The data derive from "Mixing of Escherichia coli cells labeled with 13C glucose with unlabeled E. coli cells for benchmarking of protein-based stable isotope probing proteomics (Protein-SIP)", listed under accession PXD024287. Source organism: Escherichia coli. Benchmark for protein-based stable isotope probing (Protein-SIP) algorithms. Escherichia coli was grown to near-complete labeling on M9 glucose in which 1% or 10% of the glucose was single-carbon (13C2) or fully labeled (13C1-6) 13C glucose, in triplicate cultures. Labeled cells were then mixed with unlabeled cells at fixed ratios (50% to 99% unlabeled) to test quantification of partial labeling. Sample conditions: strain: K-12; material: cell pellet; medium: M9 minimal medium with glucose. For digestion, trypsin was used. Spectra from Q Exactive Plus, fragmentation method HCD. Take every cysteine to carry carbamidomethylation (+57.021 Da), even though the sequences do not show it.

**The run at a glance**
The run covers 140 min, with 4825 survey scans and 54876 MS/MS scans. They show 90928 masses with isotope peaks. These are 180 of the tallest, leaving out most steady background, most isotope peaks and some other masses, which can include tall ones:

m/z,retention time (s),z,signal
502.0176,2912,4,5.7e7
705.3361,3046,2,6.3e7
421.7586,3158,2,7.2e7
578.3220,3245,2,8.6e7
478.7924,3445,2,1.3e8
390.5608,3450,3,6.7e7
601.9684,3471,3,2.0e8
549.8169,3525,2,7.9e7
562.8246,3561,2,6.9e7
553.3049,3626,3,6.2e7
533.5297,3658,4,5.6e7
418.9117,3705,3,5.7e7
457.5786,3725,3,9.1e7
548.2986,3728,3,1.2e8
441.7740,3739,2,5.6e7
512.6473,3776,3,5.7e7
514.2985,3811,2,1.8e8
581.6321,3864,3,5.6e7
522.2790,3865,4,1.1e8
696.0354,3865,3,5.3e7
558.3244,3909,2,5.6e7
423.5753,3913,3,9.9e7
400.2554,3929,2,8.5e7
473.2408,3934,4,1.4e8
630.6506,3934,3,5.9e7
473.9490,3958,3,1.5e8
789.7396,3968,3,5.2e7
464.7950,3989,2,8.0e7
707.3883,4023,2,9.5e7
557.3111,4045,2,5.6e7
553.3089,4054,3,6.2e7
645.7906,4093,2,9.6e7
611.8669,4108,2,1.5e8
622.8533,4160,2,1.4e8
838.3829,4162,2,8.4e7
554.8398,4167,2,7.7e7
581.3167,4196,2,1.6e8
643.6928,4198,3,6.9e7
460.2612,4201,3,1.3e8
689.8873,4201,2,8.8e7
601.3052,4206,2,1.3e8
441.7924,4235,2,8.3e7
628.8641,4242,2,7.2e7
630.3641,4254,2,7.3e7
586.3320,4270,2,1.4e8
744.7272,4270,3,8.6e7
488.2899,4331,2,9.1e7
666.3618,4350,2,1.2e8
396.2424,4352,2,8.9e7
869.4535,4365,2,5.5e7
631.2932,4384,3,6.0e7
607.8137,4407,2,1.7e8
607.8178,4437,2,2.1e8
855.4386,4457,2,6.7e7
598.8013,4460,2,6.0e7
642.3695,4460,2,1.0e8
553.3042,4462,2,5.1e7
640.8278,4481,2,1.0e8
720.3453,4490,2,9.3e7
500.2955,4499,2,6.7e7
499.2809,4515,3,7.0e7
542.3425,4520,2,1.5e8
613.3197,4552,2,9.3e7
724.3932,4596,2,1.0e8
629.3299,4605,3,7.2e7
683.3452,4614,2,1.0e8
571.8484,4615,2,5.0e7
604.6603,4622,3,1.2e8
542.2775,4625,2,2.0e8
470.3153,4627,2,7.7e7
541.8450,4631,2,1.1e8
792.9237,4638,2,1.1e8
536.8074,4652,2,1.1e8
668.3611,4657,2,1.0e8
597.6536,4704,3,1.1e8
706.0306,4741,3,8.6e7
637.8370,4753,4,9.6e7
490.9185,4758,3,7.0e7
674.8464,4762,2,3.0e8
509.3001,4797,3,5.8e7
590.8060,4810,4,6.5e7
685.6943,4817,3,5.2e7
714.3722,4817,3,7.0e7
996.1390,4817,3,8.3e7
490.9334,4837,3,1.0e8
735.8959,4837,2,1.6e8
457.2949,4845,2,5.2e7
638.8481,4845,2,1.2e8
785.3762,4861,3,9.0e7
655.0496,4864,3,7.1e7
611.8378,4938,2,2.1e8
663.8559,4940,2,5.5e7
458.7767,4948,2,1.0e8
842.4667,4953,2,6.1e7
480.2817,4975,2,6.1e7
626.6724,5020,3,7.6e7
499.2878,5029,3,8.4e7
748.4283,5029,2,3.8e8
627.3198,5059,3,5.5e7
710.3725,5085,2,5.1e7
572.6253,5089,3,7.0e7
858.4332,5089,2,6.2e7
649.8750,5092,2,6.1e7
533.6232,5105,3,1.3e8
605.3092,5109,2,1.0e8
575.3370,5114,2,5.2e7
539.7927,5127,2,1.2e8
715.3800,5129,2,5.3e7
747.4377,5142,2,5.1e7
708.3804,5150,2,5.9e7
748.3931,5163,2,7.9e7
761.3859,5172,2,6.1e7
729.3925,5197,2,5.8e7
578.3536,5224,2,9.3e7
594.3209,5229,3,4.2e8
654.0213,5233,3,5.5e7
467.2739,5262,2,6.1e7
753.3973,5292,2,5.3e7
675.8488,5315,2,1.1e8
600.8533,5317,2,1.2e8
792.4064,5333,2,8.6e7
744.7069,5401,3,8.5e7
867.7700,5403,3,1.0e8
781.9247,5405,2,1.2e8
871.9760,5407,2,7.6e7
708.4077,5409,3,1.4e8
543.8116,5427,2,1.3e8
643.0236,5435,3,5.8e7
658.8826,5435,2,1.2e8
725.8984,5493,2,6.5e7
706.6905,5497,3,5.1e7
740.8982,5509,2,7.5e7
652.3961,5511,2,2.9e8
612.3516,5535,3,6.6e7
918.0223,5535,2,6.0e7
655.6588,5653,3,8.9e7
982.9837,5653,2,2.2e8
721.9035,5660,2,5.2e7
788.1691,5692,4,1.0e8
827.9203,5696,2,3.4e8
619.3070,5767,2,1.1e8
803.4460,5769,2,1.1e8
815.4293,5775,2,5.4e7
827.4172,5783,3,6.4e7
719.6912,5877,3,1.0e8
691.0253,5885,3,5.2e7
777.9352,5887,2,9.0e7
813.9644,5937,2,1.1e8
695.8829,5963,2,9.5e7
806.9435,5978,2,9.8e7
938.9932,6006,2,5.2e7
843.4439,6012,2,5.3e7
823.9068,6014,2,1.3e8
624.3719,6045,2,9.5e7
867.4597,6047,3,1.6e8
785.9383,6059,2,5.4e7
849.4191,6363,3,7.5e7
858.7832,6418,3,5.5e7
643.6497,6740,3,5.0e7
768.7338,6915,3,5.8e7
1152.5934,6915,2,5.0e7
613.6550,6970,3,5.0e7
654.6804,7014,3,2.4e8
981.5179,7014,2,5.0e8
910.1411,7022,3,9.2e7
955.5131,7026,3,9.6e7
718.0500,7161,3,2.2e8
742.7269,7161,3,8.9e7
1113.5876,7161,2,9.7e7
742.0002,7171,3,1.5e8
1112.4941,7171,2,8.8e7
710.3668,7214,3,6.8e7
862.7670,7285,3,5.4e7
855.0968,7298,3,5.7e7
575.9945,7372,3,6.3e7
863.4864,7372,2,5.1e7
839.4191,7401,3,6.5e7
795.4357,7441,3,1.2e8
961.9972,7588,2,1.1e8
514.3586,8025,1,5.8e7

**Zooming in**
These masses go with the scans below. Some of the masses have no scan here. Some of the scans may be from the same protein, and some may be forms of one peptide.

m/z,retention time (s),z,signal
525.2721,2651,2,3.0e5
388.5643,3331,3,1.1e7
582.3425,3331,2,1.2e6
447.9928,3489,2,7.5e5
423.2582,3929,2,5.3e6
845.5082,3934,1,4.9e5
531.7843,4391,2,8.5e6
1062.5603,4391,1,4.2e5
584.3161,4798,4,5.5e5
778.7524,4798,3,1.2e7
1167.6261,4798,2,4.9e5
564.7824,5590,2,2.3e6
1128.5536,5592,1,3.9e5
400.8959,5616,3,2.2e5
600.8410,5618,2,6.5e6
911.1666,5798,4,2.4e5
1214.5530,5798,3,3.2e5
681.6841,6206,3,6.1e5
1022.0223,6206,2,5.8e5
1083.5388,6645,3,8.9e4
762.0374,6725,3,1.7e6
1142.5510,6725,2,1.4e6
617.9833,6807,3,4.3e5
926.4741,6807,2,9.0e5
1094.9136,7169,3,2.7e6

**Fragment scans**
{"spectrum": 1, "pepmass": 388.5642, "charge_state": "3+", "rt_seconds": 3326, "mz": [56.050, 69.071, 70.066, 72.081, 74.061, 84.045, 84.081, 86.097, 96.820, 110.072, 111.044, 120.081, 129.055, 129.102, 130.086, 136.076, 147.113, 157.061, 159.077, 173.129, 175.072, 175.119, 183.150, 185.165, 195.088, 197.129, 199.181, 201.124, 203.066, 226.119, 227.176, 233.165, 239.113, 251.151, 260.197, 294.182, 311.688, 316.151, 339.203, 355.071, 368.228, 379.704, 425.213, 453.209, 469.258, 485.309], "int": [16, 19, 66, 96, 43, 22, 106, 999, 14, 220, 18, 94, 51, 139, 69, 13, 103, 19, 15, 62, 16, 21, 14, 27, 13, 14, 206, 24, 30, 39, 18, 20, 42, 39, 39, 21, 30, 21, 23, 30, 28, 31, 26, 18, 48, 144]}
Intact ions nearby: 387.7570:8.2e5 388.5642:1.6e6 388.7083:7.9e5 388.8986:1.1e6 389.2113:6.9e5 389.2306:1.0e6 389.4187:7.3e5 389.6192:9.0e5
Explained peaks: 147.113 y1 | 74.061 y1²⁺ | 260.197 y2 | 485.309 y4 | 311.688 y5²⁺ | 368.228 y6²⁺ | 469.258 y8²⁺ | 227.176 b2 | 129.102 y1-H2O | 130.086 y1-NH3 | 199.181 a2 | 173.129 int. IS-CO | 175.072 int. SD-CO | 201.124 int. IS | 203.066 int. SD | 226.119 int. PQ | 251.151 int. LH | 316.151 int. ISD | 339.203 int. PQL | 453.209 int. SDLH | 70.066 P immonium | 84.045 Q-NH3 immonium | 84.081 K-NH3 immonium | 86.097 L/I immonium | 110.072 H immonium
Hits: {"LISDLHPQLK": "very high, 99%"}

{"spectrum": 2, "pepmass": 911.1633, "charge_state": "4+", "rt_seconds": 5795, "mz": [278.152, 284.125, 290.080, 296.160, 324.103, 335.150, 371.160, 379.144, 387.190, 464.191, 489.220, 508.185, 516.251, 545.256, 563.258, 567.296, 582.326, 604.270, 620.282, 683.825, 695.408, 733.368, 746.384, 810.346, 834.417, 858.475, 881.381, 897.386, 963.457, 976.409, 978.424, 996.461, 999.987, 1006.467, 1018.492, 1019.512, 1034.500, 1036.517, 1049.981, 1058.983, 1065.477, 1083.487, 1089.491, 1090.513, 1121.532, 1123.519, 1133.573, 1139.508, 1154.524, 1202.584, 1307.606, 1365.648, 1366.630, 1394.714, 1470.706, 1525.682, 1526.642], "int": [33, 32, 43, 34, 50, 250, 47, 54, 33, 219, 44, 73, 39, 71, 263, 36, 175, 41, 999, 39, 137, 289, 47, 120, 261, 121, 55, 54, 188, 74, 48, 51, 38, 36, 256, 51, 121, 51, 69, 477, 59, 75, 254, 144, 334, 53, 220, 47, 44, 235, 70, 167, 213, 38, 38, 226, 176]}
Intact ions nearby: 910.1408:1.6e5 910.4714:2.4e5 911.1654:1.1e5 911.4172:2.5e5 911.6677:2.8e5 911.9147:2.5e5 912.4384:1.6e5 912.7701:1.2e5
Explained peaks: 335.150 y2 | 464.191 y3 | 563.258 y4 | 620.282 y5 | 733.368 y6 | 834.417 y7 | 963.457 y8 | 1034.500 y9 | 1121.532 y10 | 1307.606 y12 | 1470.706 y13 | 1058.983 y19²⁺ | 379.144 b3 | 508.185 b4 | 976.409 b9 | 1089.491 b10 | 545.256 b10²⁺ | 1202.584 b11 | 1365.648 b12 | 1525.682 b13 | 1049.981 y19-H2O²⁺ | 278.152 int. PPT-H2O | 284.125 int. EPG | 290.080 int. CE | 296.160 int. PPT | 324.103 int. YC | 387.190 int. VSAE | 582.326 int. PGKDAI
Hits: {"AFCEPGKDAILYCPPTYGMYSVSAETIGVECR": "very high, 99%"}

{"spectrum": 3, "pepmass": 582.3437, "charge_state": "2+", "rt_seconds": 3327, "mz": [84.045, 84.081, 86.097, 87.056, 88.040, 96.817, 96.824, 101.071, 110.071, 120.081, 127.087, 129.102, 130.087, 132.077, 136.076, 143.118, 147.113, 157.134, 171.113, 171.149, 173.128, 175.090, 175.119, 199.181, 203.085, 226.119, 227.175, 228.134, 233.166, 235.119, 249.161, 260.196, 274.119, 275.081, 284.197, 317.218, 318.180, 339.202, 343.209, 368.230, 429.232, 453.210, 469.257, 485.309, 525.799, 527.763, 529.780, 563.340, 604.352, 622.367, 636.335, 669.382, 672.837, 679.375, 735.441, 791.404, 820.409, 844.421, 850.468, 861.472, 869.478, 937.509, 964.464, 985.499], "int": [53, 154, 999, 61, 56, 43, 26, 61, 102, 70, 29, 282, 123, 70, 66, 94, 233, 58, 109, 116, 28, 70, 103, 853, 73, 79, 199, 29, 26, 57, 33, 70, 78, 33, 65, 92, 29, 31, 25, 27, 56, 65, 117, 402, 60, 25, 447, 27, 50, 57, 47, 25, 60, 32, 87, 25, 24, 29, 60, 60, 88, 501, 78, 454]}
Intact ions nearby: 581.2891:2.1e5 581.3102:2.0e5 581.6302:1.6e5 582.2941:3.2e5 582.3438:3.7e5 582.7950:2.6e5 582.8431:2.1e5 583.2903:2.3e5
The same neutral mass as scan 1, in a different charge state and at about the same time. The peaks in common include that scan's b2, y1, y2, y4, y6²⁺ and y8²⁺.
Explained peaks: 147.113 y1 | 260.196 y2 | 485.309 y4 | 622.367 y5 | 735.441 y6 | 368.230 y6²⁺ | 850.468 y7 | 937.509 y8 | 469.257 y8²⁺ | 525.799 y9²⁺ | 227.175 b2 | 429.232 b4 | 679.375 b6 | 129.102 y1-H2O | 130.087 y1-NH3 | 199.181 a2 | 226.119 int. PQ | 235.119 int. HP | 339.202 int. PQL | 453.210 int. SDLH | 84.045 Q-NH3 immonium | 84.081 K-NH3 immonium | 86.097 L/I immonium | 88.040 D immonium | 101.071 Q immonium | 110.071 H immonium
Hits: {"LISDLHPQLK": "very high, 99%"}

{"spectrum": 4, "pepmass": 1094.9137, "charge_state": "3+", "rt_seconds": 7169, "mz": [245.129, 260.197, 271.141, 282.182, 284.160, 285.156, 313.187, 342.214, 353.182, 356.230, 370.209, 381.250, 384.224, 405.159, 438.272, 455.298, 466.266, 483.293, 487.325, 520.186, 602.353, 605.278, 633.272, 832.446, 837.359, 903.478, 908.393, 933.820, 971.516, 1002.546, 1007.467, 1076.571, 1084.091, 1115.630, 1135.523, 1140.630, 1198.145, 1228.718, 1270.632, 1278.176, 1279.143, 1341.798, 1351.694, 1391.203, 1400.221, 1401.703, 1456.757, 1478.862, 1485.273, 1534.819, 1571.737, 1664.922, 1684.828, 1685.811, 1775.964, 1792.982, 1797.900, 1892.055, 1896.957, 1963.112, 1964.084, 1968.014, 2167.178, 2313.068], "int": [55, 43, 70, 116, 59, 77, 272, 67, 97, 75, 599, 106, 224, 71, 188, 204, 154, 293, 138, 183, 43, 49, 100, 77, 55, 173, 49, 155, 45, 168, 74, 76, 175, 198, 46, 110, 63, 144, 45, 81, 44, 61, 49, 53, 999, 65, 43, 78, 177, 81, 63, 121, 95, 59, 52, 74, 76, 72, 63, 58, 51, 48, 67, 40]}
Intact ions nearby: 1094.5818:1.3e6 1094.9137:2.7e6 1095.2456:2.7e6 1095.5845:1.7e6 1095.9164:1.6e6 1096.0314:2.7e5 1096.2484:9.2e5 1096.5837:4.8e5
Explained peaks: 260.197 y2 | 487.325 y4 | 602.353 y5 | 832.446 y7 | 903.478 y8 | 1002.546 y9 | 1115.630 y10 | 1228.718 y11 | 1341.798 y12 | 1478.862 y13 | 1664.922 y15 | 1792.982 y16 | 1892.055 y17 | 2167.178 y20 | 1084.091 y20²⁺ | 1140.630 y21²⁺ | 1198.145 y22²⁺ | 1278.176 y23²⁺ | 1351.694 y24²⁺ | 1400.221 y25²⁺ | 1456.757 y26²⁺ | 1485.273 y27²⁺ | 1534.819 y28²⁺ | 313.187 b3 | 370.209 b4 | 483.293 b5 | 1775.964 y16-NH3 | 1391.203 y25-H2O²⁺ | 353.182 b4-NH3 | 466.266 b5-NH3 | 342.214 a4 | 455.298 a5 | 245.129 int. PF | 285.156 int. VQG | 405.159 int. PFC | 520.186 int. PFCD | 633.272 int. PFCDI
Hits: {"NVVGLPFCDIGFAVQGEHLIIVATEDNLLK with an M+1 precursor": "very high, 99%"}

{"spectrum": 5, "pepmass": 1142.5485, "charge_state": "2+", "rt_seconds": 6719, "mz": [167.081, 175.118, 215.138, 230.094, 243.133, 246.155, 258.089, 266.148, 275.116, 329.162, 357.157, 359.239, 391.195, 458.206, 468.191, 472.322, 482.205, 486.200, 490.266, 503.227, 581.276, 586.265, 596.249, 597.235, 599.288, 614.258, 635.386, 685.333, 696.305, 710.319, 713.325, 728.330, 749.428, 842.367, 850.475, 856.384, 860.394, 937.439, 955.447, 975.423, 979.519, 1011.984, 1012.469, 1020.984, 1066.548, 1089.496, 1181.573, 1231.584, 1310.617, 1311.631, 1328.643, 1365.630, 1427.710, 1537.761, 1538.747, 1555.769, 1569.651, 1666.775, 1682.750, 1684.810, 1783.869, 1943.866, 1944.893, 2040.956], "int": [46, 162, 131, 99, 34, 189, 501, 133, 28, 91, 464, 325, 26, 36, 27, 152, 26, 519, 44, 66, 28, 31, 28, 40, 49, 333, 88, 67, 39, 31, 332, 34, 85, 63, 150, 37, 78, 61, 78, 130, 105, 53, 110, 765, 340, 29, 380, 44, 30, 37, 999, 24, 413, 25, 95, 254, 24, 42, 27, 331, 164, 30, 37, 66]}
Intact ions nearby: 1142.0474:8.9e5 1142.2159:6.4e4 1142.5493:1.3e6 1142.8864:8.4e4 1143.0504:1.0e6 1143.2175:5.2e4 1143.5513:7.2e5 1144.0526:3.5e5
Explained peaks: 175.118 y1 | 246.155 y2 | 359.239 y3 | 472.322 y4 | 635.386 y5 | 749.428 y6 | 850.475 y7 | 979.519 y8 | 1066.548 y9 | 1181.573 y10 | 1328.643 y11 | 1427.710 y12 | 1555.769 y13 | 1684.810 y14 | 1783.869 y15 | 2040.956 y17 | 1020.984 y17²⁺ | 243.133 b2 | 599.288 b5 | 728.330 b6 | 856.384 b7 | 955.447 b8 | 1537.761 y13-H2O | 1538.747 y13-NH3 | 1011.984 y17-H2O²⁺ | 1012.469 y17-NH3²⁺ | 482.205 b4-H2O | 581.276 b5-H2O | 710.319 b6-H2O | 937.439 b8-H2O | 215.138 a2 | 230.094 int. PC-CO | 258.089 int. PC | 357.157 int. PCV | 391.195 int. NYI | 486.200 int. PCVE | 614.258 int. PCVEQ | 713.325 int. PCVEQV
Hits: {"EIPCVEQVFDSETNYILAR with an M+1 precursor": "very high, 99%"}

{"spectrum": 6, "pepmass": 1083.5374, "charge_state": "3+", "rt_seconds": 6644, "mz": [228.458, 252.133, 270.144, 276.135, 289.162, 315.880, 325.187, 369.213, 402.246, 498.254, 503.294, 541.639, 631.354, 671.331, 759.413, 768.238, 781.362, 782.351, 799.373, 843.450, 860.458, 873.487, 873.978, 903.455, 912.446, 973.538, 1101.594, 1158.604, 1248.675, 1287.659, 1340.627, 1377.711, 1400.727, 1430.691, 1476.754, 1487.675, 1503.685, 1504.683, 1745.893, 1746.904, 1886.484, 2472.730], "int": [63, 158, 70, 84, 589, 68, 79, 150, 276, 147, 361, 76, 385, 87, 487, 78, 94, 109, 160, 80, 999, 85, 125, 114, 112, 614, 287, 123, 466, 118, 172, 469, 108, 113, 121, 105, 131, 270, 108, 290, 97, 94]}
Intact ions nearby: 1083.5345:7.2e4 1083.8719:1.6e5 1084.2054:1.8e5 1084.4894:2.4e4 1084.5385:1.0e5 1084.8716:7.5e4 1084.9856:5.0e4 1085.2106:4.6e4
Explained peaks: 289.162 y2 | 402.246 y3 | 503.294 y4 | 631.354 y5 | 759.413 y6 | 860.458 y7 | 973.538 y8 | 1101.594 y9 | 1248.675 y10 | 1377.711 y11 | 1476.754 y12 | 1745.893 y15 | 799.373 b8 | 912.446 b9 | 1340.627 b13 | 1503.685 b14 | 781.362 b8-H2O | 782.351 b8-NH3 | 252.133 int. PTA-H2O | 270.144 int. PTA | 276.135 int. FQ | 369.213 int. PTAV | 498.254 int. PTAVE
Hits: {"LGGNGDVWLNANEYPTAVEFQLTQQTLNR": "very high, 99%"}
Likely interfering peptide: CDCGFQLEAALTQIAEEGR (2+), giving 768.238 b6 | 903.455 y8 | 1158.604 y11 | 1287.659 y12

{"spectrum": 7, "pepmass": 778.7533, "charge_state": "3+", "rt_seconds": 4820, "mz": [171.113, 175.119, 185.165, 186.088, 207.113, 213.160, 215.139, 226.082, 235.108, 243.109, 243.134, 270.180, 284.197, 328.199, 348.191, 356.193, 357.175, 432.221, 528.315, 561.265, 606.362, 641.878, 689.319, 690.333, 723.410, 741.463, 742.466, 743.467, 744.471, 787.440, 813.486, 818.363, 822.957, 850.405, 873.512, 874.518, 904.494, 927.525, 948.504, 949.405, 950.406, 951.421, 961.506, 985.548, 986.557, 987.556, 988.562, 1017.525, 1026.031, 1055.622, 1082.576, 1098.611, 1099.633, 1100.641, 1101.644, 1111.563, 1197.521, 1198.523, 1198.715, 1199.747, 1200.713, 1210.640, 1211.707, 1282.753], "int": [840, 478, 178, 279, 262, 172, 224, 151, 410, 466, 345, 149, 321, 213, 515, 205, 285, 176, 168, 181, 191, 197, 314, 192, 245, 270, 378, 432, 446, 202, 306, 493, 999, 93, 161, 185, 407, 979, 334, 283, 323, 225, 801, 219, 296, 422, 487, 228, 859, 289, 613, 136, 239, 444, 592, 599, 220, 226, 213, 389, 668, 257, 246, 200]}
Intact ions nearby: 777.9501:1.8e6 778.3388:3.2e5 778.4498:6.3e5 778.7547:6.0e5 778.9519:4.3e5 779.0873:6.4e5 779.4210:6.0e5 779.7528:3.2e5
Explained peaks: 175.119 y1 | 927.525 y8 | 1055.622 y9 | 528.315 y9²⁺ | 1211.707 y11 | 606.362 y11²⁺ | 1282.753 y12 | 641.878 y12²⁺ | 723.410 y13²⁺ | 787.440 y14²⁺ | 822.957 y15²⁺ | 904.494 y16²⁺ | 961.506 y17²⁺ | 1026.031 y18²⁺ | 1082.576 y19²⁺ | 171.113 b2 | 284.197 b3 | 1017.525 y18-NH3²⁺ | 357.175 int. IEN
Hits: {"AVIENYAQYAGVKPEQVLVSR": "very high, 99%"}

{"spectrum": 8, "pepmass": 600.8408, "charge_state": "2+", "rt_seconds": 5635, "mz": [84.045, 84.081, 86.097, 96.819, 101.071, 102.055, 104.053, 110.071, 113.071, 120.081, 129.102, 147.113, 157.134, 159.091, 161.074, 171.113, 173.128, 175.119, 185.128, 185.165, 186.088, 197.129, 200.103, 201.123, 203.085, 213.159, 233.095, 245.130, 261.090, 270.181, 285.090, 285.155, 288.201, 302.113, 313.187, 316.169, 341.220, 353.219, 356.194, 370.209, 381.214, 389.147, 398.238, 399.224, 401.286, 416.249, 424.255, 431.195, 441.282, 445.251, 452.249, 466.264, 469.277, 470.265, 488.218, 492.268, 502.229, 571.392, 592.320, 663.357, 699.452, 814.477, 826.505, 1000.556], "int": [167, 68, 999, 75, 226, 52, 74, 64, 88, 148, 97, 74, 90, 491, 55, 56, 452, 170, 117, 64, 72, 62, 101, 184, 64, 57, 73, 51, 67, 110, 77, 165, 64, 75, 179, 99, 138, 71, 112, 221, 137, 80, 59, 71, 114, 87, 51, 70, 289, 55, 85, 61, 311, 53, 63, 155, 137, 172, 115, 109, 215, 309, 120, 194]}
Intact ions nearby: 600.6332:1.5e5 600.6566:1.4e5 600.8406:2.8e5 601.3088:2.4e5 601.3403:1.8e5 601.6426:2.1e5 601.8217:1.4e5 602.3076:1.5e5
Explained peaks: 175.119 y1 | 288.201 y2 | 401.286 y3 | 571.392 y5 | 699.452 y6 | 814.477 y7 | 1000.556 y8 | 201.123 b2 | 502.229 b4 | 492.268 y8-NH3²⁺ | 173.128 a2 | 171.113 int. GI | 186.088 int. QG | 302.113 int. WD | 84.045 Q-NH3 immonium | 86.097 L/I immonium | 101.071 Q immonium | 159.091 W immonium
Hits: {"SLWDQGIILR": "very high, 99%"}

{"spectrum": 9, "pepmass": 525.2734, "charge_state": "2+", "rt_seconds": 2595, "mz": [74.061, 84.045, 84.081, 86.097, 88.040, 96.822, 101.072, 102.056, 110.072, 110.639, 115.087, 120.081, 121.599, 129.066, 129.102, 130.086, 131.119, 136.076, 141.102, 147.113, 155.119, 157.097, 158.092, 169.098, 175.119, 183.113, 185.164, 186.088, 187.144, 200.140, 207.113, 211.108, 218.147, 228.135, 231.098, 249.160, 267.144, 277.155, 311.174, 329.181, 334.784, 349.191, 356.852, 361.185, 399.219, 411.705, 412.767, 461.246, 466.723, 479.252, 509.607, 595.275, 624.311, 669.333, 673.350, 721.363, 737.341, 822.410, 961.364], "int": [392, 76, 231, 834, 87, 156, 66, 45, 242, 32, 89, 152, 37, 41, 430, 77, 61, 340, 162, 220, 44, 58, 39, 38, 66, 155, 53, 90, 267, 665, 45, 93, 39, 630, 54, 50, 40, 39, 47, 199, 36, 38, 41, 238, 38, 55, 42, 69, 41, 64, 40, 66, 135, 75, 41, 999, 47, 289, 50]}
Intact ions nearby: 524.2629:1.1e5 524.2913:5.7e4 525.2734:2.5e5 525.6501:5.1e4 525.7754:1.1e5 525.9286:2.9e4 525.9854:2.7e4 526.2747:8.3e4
Explained peaks: 175.119 y1 | 461.246 y4 | 624.311 y5 | 721.363 y6 | 361.185 y6²⁺ | 822.410 y7 | 411.705 y7²⁺ | 228.135 b2 | 329.181 b3 | 158.092 y1-NH3 | 211.108 b2-NH3 | 311.174 b3-H2O | 200.140 a2 | 74.061 T immonium | 84.045 Q-NH3 immonium | 86.097 L/I immonium | 101.072 Q immonium | 136.076 Y immonium
Hits: {"NLTPYQSAR": "very high, 99%"}

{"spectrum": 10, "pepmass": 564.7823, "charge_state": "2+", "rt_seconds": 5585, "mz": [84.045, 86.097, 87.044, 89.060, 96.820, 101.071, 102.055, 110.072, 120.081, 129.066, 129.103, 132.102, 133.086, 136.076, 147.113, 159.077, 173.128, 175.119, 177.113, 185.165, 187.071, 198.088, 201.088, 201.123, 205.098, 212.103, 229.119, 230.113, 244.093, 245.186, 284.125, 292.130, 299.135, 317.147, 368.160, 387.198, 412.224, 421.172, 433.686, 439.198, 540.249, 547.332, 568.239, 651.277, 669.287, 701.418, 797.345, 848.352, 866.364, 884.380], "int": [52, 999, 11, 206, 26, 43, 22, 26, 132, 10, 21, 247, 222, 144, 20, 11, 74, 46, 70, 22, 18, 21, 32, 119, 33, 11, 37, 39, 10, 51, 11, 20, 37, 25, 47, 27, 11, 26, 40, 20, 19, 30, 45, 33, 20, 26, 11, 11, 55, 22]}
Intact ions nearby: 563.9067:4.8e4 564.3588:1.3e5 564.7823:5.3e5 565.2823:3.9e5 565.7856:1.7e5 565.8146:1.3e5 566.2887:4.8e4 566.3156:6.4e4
Explained peaks: 132.102 y1 | 245.186 y2 | 205.098 b2 | 368.160 b3 | 439.198 b4 | 568.239 b5 | 669.287 b6 | 797.345 b7 | 884.380 b8 | 651.277 b6-H2O | 866.364 b8-H2O | 540.249 a5 | 173.128 int. SL-CO | 201.088 int. AE | 201.123 int. SL | 212.103 int. TQ-H2O | 230.113 int. TQ | 292.130 int. GYA | 299.135 int. TQS-H2O | 317.147 int. TQS | 421.172 int. GYAE | 84.045 E-H2O immonium | 86.097 L/I immonium | 101.071 Q immonium | 102.055 E immonium | 120.081 F immonium | 136.076 Y immonium
Hits: {"FGYAETQSLI": "very high, 99%"}

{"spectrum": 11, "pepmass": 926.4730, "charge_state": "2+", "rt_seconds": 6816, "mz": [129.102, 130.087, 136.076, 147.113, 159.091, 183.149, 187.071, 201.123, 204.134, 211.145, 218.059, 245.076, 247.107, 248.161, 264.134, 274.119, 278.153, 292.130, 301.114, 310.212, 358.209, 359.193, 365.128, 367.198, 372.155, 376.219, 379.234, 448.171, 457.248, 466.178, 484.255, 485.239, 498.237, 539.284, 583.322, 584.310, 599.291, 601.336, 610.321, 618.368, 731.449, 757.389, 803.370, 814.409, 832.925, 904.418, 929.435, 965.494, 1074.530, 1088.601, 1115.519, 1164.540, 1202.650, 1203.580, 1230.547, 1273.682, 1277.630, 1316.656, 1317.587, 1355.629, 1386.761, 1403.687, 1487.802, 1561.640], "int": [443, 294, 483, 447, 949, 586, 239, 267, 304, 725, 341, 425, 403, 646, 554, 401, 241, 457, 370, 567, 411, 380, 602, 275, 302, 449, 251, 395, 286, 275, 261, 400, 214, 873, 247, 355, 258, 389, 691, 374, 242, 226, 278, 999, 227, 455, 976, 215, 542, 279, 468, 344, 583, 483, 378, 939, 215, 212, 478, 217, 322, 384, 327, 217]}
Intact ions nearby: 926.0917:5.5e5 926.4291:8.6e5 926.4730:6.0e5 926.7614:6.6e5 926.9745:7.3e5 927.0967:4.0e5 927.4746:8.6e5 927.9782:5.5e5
Explained peaks: 147.113 y1 | 278.153 y2 | 618.368 y5 | 731.449 y6 | 1088.601 y9 | 1202.650 y10 | 1273.682 y11 | 1386.761 y12 | 1487.802 y13 | 218.059 b2 | 365.128 b3 | 466.178 b4 | 129.102 y1-H2O | 130.087 y1-NH3 | 601.336 y5-NH3 | 448.171 b4-H2O
Hits: {"CGFTLANEEVINLLMK": "very high, 99%"}
Likely interfering peptide: QYPIVSIEDGLDESDWDGFAYQTK (3+), giving 248.161 y2 | 292.130 b2 | 376.219 y3 | 539.284 y4 | 610.321 y5 | 757.389 y6 | 814.409 y7 | 929.435 y8 | 1115.519 y9 | 1230.547 y10 | 1561.640 y13

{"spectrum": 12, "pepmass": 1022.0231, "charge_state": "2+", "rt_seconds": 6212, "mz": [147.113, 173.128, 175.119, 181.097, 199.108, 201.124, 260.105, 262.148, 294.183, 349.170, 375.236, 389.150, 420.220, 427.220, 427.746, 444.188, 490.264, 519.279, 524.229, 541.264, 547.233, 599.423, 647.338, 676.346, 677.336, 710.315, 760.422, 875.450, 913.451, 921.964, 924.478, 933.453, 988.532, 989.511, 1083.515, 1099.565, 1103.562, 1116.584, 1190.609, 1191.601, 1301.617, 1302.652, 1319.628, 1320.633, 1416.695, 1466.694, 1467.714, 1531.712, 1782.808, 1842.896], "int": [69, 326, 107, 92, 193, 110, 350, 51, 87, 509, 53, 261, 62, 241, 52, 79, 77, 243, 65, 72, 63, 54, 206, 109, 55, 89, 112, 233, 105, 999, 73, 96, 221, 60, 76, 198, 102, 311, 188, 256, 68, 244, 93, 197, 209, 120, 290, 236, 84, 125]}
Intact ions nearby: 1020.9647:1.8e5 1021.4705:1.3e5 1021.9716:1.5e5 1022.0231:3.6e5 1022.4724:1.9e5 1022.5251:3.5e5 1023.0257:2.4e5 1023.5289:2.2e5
Explained peaks: 147.113 y1 | 349.170 y3 | 519.279 y5 | 647.338 y6 | 760.422 y7 | 875.450 y8 | 988.532 y9 | 1116.584 y10 | 1302.652 y11 | 1416.695 y12 | 1531.712 y13 | 1842.896 y16 | 921.964 y16²⁺ | 201.124 b2 | 1099.565 y10-NH3 | 913.451 y16-NH3²⁺ | 173.128 a2 | 181.097 int. PT-H2O | 199.108 int. PT | 427.220 int. PTLD | 541.264 int. PTLDN
Hits: {"TVPTLDNWQLDLQGISDK": "very high, 99%"}

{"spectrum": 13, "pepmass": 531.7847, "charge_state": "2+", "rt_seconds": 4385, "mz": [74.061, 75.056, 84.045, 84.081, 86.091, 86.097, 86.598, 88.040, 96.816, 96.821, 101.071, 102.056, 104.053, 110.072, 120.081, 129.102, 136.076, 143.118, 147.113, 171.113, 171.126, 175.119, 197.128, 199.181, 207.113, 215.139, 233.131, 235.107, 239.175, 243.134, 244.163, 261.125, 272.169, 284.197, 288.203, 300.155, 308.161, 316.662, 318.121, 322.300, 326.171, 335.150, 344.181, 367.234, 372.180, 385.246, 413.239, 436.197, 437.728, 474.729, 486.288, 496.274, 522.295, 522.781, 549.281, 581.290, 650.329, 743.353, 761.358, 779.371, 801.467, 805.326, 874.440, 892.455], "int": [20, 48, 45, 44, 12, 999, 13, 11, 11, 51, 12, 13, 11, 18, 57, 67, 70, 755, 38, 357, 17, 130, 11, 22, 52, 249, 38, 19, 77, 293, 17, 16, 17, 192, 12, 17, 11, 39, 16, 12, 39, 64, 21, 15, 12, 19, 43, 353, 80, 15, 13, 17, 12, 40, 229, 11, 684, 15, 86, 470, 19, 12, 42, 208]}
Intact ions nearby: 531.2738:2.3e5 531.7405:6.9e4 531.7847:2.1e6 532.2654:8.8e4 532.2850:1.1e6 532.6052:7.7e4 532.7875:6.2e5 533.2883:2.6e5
Explained peaks: 175.119 y1 | 335.150 y2 | 436.197 y3 | 549.281 y4 | 650.329 y5 | 779.371 y6 | 892.455 y7 | 171.113 b2 | 284.197 b3 | 413.239 b4 | 318.121 y2-NH3 | 316.662 y5-H2O²⁺ | 761.358 y6-H2O | 874.440 y7-H2O | 437.728 y7-H2O²⁺ | 496.274 b5-H2O | 143.118 a2 | 385.246 a4 | 522.781 parent-H2O²⁺ | 197.128 int. TI-H2O | 215.139 int. TI | 243.134 int. LE | 326.171 int. LET-H2O | 344.181 int. LET | 74.061 T immonium | 84.045 E-H2O immonium | 86.097 L/I immonium | 102.056 E immonium
Hits: {"GILETITCR": "very high, 99%"}

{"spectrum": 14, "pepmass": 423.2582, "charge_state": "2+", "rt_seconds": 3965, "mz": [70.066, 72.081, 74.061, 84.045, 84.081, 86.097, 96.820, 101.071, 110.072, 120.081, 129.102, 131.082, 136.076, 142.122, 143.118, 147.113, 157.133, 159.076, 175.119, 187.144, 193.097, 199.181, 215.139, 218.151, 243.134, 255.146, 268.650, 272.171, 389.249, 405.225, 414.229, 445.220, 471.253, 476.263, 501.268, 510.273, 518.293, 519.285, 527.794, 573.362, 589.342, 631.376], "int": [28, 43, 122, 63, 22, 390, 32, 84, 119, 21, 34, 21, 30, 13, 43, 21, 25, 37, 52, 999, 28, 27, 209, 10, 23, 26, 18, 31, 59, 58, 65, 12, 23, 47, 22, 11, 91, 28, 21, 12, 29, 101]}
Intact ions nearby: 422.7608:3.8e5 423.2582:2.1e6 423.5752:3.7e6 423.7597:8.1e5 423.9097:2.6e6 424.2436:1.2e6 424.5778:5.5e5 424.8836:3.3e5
Explained peaks: 175.119 y1 | 389.249 y3 | 518.293 y4 | 631.376 y5 | 215.139 b2 | 501.268 y4-NH3 | 74.061 a1 | 187.144 a2 | 243.134 int. LE | 84.045 E-H2O immonium | 86.097 L/I immonium
Hits: {"TLLELTR": "high, 95%"}

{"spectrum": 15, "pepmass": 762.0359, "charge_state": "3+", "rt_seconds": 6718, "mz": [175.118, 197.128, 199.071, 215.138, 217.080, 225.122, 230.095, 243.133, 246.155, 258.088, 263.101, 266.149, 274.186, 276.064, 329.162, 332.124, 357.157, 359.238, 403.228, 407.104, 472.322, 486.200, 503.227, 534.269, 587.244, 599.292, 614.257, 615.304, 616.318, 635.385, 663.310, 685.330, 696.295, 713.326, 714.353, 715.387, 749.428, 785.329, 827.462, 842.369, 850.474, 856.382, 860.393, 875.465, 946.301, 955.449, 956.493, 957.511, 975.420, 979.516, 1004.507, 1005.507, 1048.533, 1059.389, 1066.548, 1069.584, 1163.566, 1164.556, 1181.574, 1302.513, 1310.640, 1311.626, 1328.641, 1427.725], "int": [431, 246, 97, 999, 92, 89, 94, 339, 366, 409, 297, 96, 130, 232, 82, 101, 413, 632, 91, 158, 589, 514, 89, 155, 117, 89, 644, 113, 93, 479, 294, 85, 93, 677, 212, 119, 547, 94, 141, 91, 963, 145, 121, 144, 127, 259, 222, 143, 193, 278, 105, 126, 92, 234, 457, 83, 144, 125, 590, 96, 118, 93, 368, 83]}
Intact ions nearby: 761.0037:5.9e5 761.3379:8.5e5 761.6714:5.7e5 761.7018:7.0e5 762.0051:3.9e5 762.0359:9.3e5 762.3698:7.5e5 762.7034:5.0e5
Explained peaks: 175.118 y1 | 246.155 y2 | 359.238 y3 | 472.322 y4 | 635.385 y5 | 749.428 y6 | 850.474 y7 | 979.516 y8 | 1066.548 y9 | 1181.574 y10 | 1328.641 y11 | 714.353 y12²⁺ | 243.133 b2 | 856.382 b7 | 955.449 b8 | 1048.533 y9-H2O | 1163.566 y10-H2O | 1164.556 y10-NH3 | 1310.640 y11-H2O | 1311.626 y11-NH3 | 225.122 b2-H2O | 215.138 a2 | 199.071 int. SE-H2O | 217.080 int. SE | 230.095 int. PC-CO | 258.088 int. PC | 263.101 int. FD | 357.157 int. PCV | 486.200 int. PCVE | 614.257 int. PCVEQ | 713.326 int. PCVEQV
Hits: {"EIPCVEQVFDSETNYILAR with an M+1 precursor": "very high, 99%"}

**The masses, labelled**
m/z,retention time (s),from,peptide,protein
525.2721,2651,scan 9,NLTPYQSAR,hisC
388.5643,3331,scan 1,LISDLHPQLK,argC
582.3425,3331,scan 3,LISDLHPQLK,argC
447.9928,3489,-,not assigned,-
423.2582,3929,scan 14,TLLELTR,hisC
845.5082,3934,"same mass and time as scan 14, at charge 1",TLLELTR,hisC
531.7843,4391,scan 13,GILETITCR,argC
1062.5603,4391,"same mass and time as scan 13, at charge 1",GILETITCR,argC
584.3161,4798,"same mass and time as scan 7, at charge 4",AVIENYAQYAGVKPEQVLVSR,hisC
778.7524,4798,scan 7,AVIENYAQYAGVKPEQVLVSR,hisC
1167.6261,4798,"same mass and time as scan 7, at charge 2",AVIENYAQYAGVKPEQVLVSR,hisC
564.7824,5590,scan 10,FGYAETQSLI,argC
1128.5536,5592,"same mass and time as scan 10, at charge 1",FGYAETQSLI,argC
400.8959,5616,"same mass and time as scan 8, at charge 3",SLWDQGIILR,hisC
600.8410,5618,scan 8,SLWDQGIILR,hisC
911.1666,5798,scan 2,AFCEPGKDAILYCPPTYGMYSVSAETIGVECR,hisC
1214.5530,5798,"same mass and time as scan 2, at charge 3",AFCEPGKDAILYCPPTYGMYSVSAETIGVECR,hisC
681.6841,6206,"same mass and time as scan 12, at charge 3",TVPTLDNWQLDLQGISDK,hisC
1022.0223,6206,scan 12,TVPTLDNWQLDLQGISDK,hisC
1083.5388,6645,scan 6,LGGNGDVWLNANEYPTAVEFQLTQQTLNR,hisC
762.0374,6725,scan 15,EIPCVEQVFDSETNYILAR with an M+1 precursor,hisC
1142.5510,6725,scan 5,EIPCVEQVFDSETNYILAR with an M+1 precursor,hisC
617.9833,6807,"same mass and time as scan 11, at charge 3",CGFTLANEEVINLLMK,hisC
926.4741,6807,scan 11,CGFTLANEEVINLLMK,hisC
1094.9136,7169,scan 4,NVVGLPFCDIGFAVQGEHLIIVATEDNLLK with an M+1 precursor,argC

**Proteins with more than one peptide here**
- Scans 1, 3, 4, 10 and 13: 4 peptides of N-acetyl-gamma-glutamyl-phosphate reductase (argC, Q8X732). These scans cover residues 44-53, 238-246, 282-311 and 325-334 of its 334 residues.
- Scans 2, 5, 6, 7, 8, 9, 11, 12, 14 and 15: 9 peptides of Histidinol-phosphate aminotransferase (hisC, P06986). These scans cover residues 16-24, 26-54, 62-82, 94-143, 170-176, 223-238, 285-303 and 313-322 of its 356 residues.